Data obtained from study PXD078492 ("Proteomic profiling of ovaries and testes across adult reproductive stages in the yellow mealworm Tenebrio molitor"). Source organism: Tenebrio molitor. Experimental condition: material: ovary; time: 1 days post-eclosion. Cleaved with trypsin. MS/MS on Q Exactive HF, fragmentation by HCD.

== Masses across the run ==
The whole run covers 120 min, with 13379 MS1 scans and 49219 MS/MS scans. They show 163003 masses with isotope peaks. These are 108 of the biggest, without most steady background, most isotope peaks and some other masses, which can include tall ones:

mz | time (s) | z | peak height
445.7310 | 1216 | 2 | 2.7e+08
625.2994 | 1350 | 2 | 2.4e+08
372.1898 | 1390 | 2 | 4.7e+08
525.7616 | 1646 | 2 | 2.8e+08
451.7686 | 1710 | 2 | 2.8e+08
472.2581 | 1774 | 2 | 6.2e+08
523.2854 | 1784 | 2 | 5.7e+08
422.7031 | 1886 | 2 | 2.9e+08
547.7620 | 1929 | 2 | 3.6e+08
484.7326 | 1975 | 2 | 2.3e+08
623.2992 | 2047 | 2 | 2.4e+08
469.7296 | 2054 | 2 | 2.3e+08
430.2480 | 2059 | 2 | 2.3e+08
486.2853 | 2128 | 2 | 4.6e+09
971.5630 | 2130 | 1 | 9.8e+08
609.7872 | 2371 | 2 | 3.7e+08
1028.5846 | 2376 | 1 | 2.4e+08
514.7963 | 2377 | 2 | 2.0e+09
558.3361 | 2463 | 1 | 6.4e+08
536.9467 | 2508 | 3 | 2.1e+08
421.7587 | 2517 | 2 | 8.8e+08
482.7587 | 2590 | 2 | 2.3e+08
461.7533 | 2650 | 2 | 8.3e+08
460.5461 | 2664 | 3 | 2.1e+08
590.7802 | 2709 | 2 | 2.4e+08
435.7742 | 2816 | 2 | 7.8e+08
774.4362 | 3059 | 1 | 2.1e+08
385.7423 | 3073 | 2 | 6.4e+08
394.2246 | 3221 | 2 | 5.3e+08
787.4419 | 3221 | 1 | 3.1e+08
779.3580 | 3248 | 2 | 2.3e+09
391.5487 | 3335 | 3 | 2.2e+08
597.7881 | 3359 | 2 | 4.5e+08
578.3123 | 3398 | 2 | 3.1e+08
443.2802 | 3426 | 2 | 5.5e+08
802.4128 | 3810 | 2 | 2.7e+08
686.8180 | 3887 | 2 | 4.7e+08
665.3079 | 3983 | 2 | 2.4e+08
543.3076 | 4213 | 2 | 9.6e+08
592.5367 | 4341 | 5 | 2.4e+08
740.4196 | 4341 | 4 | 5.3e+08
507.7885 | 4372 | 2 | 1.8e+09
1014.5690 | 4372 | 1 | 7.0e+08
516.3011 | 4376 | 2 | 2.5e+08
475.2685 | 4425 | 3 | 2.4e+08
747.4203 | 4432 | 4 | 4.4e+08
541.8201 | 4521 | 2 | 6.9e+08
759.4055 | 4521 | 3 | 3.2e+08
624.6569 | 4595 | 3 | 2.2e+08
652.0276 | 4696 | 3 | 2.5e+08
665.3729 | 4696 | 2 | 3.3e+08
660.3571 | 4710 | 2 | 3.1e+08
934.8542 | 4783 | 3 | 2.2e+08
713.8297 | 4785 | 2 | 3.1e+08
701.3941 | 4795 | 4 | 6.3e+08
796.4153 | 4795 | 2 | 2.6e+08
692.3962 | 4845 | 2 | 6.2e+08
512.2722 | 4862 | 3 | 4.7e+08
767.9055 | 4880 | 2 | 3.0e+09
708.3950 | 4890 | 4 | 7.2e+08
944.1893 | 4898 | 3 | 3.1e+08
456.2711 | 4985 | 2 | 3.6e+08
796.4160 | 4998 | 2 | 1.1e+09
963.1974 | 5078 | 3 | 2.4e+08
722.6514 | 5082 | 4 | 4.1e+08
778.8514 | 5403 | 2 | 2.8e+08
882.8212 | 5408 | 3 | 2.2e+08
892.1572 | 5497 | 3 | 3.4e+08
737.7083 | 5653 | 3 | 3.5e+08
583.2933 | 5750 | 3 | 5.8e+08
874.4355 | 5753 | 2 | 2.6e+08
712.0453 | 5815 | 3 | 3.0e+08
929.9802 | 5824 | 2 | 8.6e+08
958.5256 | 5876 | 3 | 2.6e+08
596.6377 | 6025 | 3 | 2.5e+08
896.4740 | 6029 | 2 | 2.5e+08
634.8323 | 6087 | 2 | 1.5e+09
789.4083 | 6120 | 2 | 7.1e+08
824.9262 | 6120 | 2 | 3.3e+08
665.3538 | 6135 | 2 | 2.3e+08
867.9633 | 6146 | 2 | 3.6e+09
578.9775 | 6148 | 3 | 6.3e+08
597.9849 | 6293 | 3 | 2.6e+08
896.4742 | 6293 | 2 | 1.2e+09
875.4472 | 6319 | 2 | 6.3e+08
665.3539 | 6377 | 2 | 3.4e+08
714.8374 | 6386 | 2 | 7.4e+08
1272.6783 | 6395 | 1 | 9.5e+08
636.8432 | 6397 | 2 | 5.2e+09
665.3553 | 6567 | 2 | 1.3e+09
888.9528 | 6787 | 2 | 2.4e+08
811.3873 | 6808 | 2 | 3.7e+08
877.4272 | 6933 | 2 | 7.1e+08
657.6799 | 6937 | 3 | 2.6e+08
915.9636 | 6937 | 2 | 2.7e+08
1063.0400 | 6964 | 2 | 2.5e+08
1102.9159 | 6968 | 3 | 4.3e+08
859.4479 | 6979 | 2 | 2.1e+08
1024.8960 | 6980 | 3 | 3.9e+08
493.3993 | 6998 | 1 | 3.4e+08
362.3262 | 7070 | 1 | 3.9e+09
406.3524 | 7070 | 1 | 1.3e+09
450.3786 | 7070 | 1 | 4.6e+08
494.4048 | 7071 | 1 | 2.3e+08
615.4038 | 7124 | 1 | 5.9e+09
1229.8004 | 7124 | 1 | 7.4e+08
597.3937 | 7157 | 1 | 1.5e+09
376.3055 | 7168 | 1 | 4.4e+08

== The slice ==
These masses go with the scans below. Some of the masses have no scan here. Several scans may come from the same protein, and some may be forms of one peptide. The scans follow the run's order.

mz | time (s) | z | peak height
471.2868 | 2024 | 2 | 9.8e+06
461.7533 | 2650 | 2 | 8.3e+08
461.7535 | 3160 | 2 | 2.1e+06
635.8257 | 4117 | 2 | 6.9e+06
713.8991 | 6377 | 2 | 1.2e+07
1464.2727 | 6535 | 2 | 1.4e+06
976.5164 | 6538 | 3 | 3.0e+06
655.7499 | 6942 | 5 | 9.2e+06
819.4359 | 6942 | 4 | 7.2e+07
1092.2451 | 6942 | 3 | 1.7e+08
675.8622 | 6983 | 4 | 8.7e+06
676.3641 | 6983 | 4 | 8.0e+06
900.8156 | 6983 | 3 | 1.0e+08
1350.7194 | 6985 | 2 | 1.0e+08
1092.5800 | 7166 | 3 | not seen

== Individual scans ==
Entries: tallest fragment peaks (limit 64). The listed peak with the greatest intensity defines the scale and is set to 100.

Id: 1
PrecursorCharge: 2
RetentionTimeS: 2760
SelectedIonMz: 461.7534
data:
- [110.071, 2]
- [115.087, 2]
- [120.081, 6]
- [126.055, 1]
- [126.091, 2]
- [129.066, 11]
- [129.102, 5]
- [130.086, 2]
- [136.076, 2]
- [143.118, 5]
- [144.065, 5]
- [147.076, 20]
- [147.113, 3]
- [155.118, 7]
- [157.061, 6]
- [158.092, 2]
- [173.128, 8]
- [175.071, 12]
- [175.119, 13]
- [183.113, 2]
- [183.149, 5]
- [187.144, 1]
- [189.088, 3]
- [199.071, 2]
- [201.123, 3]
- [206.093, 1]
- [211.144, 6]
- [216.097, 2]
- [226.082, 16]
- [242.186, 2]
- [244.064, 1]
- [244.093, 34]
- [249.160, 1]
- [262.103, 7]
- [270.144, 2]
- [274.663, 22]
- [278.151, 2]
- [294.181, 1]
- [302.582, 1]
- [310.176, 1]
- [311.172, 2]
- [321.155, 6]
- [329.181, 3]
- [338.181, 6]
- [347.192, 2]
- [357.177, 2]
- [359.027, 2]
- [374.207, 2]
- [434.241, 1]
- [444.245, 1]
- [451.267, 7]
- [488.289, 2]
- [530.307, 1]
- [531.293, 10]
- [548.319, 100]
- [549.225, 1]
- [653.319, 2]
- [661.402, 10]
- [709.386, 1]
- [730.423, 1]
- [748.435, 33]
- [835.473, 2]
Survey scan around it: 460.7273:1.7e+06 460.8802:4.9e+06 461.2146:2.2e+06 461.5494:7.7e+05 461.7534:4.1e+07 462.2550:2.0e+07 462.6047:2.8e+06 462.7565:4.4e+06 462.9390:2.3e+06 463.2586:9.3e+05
Proposed peptide: SSSLPLYR
Confidence in the match: 99%
Identified fragments:
ion	m/z
imm Y	136.08
a2	147.08
b2-H2O	157.06
y1-NH3	158.09
internal-SL-CO	173.13
b2	175.07
y1	175.12
internal-SL-H2O	183.11
internal-LP-CO	183.15
internal-SL	201.12
internal-LP	211.14
b3-H2O	244.09
b3	262.10
y4++	274.66
y2-NH3	321.16
y2	338.18
b4-H2O	357.18
internal-PLY	374.21
y3-NH3	434.24
y3	451.27
y4-H2O	530.31
y4-NH3	531.29
y4	548.32
y5	661.40
y6-H2O	730.42
y6	748.44
y7	835.47

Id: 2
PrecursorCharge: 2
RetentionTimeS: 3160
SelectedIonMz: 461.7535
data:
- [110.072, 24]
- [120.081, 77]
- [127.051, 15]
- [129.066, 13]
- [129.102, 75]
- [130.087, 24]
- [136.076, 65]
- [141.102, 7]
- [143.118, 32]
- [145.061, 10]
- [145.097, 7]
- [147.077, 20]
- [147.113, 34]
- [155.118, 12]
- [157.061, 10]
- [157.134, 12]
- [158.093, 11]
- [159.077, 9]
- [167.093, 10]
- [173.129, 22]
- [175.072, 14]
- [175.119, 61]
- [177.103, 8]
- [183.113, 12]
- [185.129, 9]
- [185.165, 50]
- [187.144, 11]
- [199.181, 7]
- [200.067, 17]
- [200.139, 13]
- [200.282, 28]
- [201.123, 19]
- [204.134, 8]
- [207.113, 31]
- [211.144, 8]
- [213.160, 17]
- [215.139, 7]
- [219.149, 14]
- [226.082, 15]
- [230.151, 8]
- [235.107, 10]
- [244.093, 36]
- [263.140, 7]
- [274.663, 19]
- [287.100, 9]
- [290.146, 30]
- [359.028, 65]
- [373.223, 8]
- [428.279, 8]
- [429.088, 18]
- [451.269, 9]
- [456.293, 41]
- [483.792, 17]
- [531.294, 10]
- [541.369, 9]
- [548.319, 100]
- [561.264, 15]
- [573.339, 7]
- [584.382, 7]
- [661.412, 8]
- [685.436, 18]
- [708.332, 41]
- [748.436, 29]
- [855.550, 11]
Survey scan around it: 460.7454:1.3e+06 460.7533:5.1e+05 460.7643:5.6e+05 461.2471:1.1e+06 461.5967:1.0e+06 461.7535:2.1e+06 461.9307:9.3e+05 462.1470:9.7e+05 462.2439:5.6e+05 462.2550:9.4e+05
The same precursor as scan 1, but 7 min later. Shared peaks include that scan's b2, y1, y3, y4, y4++ and y6.
Proposed peptide: SSSLPLYR
Confidence in the match: 98%
Identified fragments:
ion	m/z
imm Y	136.08
a2	147.08
b2-H2O	157.06
y1-NH3	158.09
b2	175.07
y1	175.12
b3-H2O	244.09
y4++	274.66
y3	451.27
y4-NH3	531.29
y4	548.32
y6	748.44

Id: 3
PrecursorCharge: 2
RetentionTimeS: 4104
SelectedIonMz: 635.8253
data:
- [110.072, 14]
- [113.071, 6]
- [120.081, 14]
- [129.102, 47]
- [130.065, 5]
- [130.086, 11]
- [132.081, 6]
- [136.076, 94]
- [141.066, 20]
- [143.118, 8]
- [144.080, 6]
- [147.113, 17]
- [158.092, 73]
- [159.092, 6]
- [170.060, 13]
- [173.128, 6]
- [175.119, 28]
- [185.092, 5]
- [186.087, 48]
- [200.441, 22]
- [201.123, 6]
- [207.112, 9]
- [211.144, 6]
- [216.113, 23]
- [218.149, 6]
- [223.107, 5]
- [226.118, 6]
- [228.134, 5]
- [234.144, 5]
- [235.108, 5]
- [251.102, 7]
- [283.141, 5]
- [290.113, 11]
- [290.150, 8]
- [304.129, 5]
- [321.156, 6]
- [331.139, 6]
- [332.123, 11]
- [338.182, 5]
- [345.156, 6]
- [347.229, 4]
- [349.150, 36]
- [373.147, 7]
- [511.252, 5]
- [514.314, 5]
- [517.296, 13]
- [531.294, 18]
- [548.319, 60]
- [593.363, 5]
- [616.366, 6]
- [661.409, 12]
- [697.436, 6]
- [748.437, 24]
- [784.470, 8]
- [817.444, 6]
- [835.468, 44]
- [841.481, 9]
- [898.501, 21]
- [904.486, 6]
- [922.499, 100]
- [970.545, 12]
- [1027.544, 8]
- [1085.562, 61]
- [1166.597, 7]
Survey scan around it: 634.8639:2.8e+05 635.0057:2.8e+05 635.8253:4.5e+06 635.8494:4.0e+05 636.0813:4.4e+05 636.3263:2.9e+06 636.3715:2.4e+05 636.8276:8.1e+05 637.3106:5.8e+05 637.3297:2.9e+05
Relative to scan 2, the neutral mass is about 348.14 Da heavier. The peaks in common include that scan's y1, y4 and y6.
Proposed peptide: NAYSSSLPLYR
Confidence in the match: 99%
Identified fragments:
ion	m/z
imm Y	136.08
a2	158.09
internal-SL-CO	173.13
y1	175.12
b2	186.09
internal-SL	201.12
internal-AY-CO	207.11
internal-LP	211.14
internal-YS-CO	223.11
internal-AY	235.11
internal-YS	251.10
a3	321.16
b3-H2O	331.14
b3-NH3	332.12
y2	338.18
b3	349.15
y4-NH3	531.29
y4	548.32
y5	661.41
y6	748.44
y7	835.47
y8-H2O	904.49
y8	922.50
y9	1085.56

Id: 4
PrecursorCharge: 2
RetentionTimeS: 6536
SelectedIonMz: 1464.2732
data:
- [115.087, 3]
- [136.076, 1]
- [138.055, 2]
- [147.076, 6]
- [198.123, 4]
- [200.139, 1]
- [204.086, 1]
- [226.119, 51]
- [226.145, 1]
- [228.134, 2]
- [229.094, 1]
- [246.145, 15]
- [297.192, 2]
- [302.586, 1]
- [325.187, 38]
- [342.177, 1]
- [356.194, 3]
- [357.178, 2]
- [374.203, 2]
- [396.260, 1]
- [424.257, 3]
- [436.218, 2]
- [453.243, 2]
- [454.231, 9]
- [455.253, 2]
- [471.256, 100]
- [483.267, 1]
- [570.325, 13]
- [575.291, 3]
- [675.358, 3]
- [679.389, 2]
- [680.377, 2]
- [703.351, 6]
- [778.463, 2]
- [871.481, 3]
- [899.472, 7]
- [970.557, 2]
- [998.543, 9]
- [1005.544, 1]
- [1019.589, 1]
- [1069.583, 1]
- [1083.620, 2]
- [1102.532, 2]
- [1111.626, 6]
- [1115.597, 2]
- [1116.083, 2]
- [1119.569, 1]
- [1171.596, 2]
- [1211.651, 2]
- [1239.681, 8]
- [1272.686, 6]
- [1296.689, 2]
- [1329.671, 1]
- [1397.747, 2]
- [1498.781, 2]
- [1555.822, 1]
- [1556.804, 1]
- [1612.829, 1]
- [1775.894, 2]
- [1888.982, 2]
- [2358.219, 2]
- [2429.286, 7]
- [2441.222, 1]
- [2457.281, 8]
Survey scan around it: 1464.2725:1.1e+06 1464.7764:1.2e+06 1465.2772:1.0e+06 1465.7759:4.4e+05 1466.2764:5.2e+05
Proposed peptide: GYPTRQPVVLQGTTGGYLNNLQVPQVQ
Confidence in the match: 99%
Identified fragments:
ion	m/z
imm Y	136.08
y1	147.08
internal-QP-CO	198.12
internal-QP	226.12
y2-H2O	228.13
internal-NN	229.09
y2	246.15
internal-QPV	325.19
internal-LNN	342.18
y3-H2O	356.19
y3-NH3	357.18
y3	374.20
internal-QPVV	424.26
y4-H2O	453.24
y4-NH3	454.23
y4	471.26
internal-PTRQ	483.27
y5	570.33
b5	575.29
a6	675.36
internal-PTRQPV	679.39
b6	703.35
a8	871.48
b8	899.47
b9	998.54
b10	1111.63
b11	1239.68
b12	1296.69
b13	1397.75
b14	1498.78
b15	1555.82
b16	1612.83
b17	1775.89
b18	1888.98
b22	2358.22
a23	2429.29
b23	2457.28

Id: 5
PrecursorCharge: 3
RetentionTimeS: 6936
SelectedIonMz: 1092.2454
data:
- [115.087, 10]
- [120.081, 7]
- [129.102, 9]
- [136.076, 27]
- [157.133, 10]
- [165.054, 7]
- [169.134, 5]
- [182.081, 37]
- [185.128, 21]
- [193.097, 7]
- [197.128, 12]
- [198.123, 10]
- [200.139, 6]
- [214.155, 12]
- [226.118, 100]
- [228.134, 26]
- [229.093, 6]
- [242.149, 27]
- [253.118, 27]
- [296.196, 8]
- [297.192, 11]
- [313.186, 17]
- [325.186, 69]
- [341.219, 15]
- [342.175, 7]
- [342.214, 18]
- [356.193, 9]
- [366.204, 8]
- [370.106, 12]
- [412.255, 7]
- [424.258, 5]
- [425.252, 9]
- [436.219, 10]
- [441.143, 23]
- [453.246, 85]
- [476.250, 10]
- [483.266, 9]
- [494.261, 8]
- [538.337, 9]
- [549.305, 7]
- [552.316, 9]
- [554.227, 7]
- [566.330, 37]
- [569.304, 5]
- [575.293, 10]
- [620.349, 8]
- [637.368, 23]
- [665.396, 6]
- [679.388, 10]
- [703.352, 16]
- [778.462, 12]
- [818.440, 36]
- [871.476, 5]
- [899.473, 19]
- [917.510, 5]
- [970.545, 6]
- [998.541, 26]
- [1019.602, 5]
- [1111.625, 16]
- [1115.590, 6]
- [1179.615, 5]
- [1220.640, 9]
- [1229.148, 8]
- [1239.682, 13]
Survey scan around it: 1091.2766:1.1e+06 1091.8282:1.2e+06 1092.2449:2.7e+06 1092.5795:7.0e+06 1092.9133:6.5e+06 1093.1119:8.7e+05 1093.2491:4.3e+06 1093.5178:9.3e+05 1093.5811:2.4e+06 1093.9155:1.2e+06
Compared with scan 4, the neutral mass is about 347.18 Da heavier. Shared peaks include scan 4's b5, b6, b8, b9, b10 and b11. Shifted by that mass: that scan's y1 to 494.26 (y4 here), y4 to 818.44 (y7 here), y5 to 917.51 (y8 here).
Proposed peptide: GYPTRQPVVLQGTTGGYLNNLQVPQVQLAY
Confidence in the match: 90%
Identified fragments:
ion	m/z
imm Y	136.08
y1	182.08
a2	193.10
y2	253.12
internal-PVV	296.20
internal-QLA	313.19
internal-QPV	325.19
internal-VLQ	341.22
internal-LNN	342.18
internal-NLQ	356.19
y3	366.20
internal-VQLA	412.26
internal-QPVV	424.26
internal-QVPQ	453.25
y4-H2O	476.25
internal-PTRQ	483.27
y4	494.26
internal-PQVQL	566.33
b5	575.29
b11++	620.35
internal-PQVQLA	637.37
internal-PTRQPV	679.39
b6	703.35
y7	818.44
a8	871.48
b8	899.47
y8	917.51
a9	970.55
b9	998.54
b10	1111.63
b21++	1115.59
b22++	1179.62
b23-NH3++	1220.64
b23++	1229.15
b11	1239.68

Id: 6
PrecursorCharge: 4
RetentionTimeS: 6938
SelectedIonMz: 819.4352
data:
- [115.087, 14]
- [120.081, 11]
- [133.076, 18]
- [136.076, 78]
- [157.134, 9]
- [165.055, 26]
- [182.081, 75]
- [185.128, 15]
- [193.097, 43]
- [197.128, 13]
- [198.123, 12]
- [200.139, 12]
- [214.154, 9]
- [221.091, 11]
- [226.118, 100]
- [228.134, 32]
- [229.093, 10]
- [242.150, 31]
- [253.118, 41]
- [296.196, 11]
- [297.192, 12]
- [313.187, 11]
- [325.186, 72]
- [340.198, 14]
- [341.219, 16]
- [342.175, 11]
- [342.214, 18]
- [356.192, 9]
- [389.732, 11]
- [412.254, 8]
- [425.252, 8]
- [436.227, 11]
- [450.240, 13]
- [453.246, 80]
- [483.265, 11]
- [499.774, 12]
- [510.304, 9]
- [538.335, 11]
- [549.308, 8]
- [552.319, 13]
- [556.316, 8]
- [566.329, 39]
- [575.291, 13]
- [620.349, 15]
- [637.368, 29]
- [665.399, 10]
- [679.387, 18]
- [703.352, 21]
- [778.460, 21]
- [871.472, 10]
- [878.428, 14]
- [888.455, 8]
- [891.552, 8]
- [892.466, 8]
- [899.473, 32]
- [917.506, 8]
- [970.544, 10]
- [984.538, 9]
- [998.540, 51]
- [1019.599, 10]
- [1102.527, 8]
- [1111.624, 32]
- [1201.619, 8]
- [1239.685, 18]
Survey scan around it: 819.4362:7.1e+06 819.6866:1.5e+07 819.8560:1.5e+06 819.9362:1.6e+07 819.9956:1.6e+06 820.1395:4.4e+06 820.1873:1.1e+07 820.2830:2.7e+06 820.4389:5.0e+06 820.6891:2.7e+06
Same neutral mass as scan 5, at another charge and at about the same time. Recurring here: scan 5's b8, b9, b10, b11, b11++, y1, y2 and y8.
Proposed peptide: GYPTRQPVVLQGTTGGYLNNLQVPQVQLAY
Confidence in the match: 90%
Identified fragments:
ion	m/z
imm Y	136.08
y1	182.08
a2	193.10
b2	221.09
y2	253.12
internal-PVV	296.20
internal-QLA	313.19
internal-QPV	325.19
internal-VLQ	341.22
internal-LNN	342.18
internal-NLQ	356.19
internal-VQLA	412.25
b8++	450.24
internal-QVPQ	453.25
internal-PTRQ	483.27
b9++	499.77
b10++	556.32
internal-PQVQL	566.33
b5	575.29
b11++	620.35
internal-PQVQLA	637.37
internal-PTRQPV	679.39
b6	703.35
a8	871.47
b17++	888.46
b8	899.47
y8	917.51
a9	970.54
b9	998.54
b10	1111.62
b11	1239.69

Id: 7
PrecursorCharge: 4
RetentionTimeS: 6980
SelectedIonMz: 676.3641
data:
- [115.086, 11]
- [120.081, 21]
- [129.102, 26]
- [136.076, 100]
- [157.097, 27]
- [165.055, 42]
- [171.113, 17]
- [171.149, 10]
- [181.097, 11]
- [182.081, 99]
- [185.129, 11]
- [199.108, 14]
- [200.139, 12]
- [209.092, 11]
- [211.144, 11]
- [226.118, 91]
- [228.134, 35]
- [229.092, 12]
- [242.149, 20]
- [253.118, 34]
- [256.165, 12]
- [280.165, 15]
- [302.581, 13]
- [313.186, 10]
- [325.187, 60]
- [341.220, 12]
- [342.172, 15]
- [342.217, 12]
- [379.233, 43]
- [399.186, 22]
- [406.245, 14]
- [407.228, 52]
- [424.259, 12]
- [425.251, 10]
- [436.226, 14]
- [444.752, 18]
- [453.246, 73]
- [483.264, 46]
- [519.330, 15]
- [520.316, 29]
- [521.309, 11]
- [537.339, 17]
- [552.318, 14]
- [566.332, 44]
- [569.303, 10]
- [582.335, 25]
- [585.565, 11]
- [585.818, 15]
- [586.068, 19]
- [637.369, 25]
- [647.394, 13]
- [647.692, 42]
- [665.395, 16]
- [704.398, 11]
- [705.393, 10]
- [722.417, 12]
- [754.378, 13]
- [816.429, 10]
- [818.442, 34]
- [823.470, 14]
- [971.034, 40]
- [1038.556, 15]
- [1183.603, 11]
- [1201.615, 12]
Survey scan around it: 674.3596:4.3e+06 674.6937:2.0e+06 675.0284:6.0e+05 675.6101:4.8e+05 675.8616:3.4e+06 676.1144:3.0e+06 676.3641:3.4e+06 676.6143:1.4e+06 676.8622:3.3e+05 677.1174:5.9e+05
Proposed peptide: QPVVLQGTTGGYLNNLQVPQVQLAY at M+2
Confidence in the match: 65%
Alternatives: QPVVLQGTTGGYLNN(deam)LQVPQVQLAY at M+1 (15%); QPVVLQGTTGGYLN(deam)NLQVPQVQLAY at M+1 (15%)
Identified fragments, assuming the first:
ion	m/z
imm Y	136.08
y1	182.08
internal-LA	185.13
internal-LN-CO	200.14
b2-NH3	209.09
b2	226.12
internal-LN	228.13
internal-NN	229.09
internal-LQ	242.15
y2	253.12
internal-QLA	313.19
b3	325.19
internal-VLQ	341.22
b4-H2O	406.25
b4-NH3	407.23
b4	424.26
internal-QVPQ	453.25
b5-H2O	519.33
b5-NH3	520.32
b5	537.34
internal-PQVQL	566.33
internal-PQVQLA	637.37
b6	665.40
b7-NH3	705.39
b7	722.42
y7	818.44
b8	823.47
b11	1038.56
b12-H2O	1183.60
b12	1201.62

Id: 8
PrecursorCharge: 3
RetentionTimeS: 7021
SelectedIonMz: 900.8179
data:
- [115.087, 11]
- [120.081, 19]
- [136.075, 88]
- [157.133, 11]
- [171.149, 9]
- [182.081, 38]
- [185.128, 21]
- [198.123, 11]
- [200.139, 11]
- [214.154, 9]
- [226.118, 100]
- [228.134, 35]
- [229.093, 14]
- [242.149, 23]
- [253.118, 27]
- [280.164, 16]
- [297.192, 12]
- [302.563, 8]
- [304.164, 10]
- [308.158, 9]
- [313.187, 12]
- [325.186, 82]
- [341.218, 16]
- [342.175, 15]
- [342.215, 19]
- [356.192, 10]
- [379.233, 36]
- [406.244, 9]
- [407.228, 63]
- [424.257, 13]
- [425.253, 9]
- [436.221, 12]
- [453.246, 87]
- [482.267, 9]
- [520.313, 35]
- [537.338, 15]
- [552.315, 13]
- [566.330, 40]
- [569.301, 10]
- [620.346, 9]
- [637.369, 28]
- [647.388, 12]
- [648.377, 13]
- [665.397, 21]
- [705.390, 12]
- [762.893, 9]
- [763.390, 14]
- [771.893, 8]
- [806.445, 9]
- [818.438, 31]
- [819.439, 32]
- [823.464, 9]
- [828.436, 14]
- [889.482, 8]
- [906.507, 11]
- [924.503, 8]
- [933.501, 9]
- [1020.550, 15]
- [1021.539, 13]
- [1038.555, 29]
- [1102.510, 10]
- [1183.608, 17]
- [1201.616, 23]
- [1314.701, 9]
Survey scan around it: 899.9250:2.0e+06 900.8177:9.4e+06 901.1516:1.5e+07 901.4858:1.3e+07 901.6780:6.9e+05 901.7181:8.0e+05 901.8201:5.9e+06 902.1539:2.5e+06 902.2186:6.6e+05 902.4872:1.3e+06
Against scan 6, this peptide measures about 574.28 Da lighter. Recurring here: scan 6's y1 and y2. Moved by the same mass: scan 6's b8 to 325.19 (b3 here), b9 to 424.26 (b4 here), b10 to 537.34 (b5 here), b11 to 665.40 (b6 here).
Proposed peptide: QPVVLQGTTGGYLNNLQVPQVQLAY
Confidence in the match: 99%
Identified fragments:
ion	m/z
imm Y	136.08
internal-LA-CO	157.13
y1	182.08
internal-LA	185.13
a2	198.12
internal-LN-CO	200.14
internal-LQ-CO	214.15
b2	226.12
internal-LN	228.13
internal-NN	229.09
internal-LQ	242.15
y2	253.12
a3	297.19
b3-NH3	308.16
internal-QLA	313.19
b3	325.19
internal-VLQ	341.22
internal-LNN	342.18
internal-NLQ	356.19
b4-H2O	406.24
b4-NH3	407.23
b4	424.26
internal-QVPQ	453.25
b5-NH3	520.31
b5	537.34
internal-PQVQL	566.33
internal-PQVQLA	637.37
b6-H2O	647.39
b6	665.40
b7-NH3	705.39
b8-NH3	806.45
y7	818.44
y7 iso1	819.44
b8	823.46
b9-H2O	906.51
b11-H2O	1020.55
b11	1038.56
b12-H2O	1183.61
b12	1201.62
b13	1314.70

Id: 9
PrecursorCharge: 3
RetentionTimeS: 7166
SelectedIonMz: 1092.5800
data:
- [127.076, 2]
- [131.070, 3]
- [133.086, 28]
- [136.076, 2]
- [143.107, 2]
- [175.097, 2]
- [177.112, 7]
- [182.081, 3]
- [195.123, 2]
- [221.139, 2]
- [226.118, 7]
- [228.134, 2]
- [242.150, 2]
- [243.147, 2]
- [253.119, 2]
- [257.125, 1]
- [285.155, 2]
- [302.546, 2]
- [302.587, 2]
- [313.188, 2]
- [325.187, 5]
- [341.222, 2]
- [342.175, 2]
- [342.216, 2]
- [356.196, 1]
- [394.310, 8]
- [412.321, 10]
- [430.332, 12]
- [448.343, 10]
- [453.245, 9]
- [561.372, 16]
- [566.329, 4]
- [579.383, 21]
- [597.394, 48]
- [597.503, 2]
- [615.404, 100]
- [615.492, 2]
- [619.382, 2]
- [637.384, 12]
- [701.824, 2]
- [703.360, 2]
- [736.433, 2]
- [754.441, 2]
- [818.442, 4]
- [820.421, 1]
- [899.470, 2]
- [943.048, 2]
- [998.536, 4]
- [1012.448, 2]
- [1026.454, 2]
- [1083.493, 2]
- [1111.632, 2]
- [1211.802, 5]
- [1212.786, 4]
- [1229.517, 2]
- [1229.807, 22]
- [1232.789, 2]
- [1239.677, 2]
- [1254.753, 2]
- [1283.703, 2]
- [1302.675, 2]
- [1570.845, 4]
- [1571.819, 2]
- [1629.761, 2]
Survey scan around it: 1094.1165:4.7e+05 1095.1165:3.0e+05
Proposed peptide: GYPTRQPVVLQGTTGGYLNNLQVPQVQLAY at M+1
Confidence in the match: 85%
Identified fragments:
ion	m/z
imm Y	136.08
y1	182.08
y2	253.12
b6	703.36
y7	818.44
b8	899.47
b9	998.54
b10	1111.63
b11	1239.68

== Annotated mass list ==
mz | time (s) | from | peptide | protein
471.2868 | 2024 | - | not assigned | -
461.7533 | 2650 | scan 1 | SSSLPLYR | enp-2
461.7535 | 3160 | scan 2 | SSSLPLYR | enp-2
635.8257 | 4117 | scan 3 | NAYSSSLPLYR | enp-2
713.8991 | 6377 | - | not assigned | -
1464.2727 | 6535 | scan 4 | GYPTRQPVVLQGTTGGYLNNLQVPQVQ | enp-2
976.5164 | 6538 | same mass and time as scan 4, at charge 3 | GYPTRQPVVLQGTTGGYLNNLQVPQVQ | enp-2
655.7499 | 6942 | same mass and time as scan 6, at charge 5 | GYPTRQPVVLQGTTGGYLNNLQVPQVQLAY | enp-2
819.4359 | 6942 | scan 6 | GYPTRQPVVLQGTTGGYLNNLQVPQVQLAY | enp-2
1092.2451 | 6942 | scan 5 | GYPTRQPVVLQGTTGGYLNNLQVPQVQLAY | enp-2
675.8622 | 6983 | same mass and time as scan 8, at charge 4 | QPVVLQGTTGGYLNNLQVPQVQLAY | enp-2
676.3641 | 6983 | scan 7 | QPVVLQGTTGGYLNNLQVPQVQLAY at M+2 (uncertain) | enp-2
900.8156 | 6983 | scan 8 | QPVVLQGTTGGYLNNLQVPQVQLAY | enp-2
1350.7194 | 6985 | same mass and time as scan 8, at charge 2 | QPVVLQGTTGGYLNNLQVPQVQLAY | enp-2
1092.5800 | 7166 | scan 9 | GYPTRQPVVLQGTTGGYLNNLQVPQVQLAY at M+1 | enp-2

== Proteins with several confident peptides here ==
- Scans 1, 2, 3, 4, 5, 6, 7, 8 and 9: 5 peptides of 56 kDa early-staged encapsulation-inducing protein (enp-2, Q9Y1W6). These scans cover residues 539-579 of its 579 residues.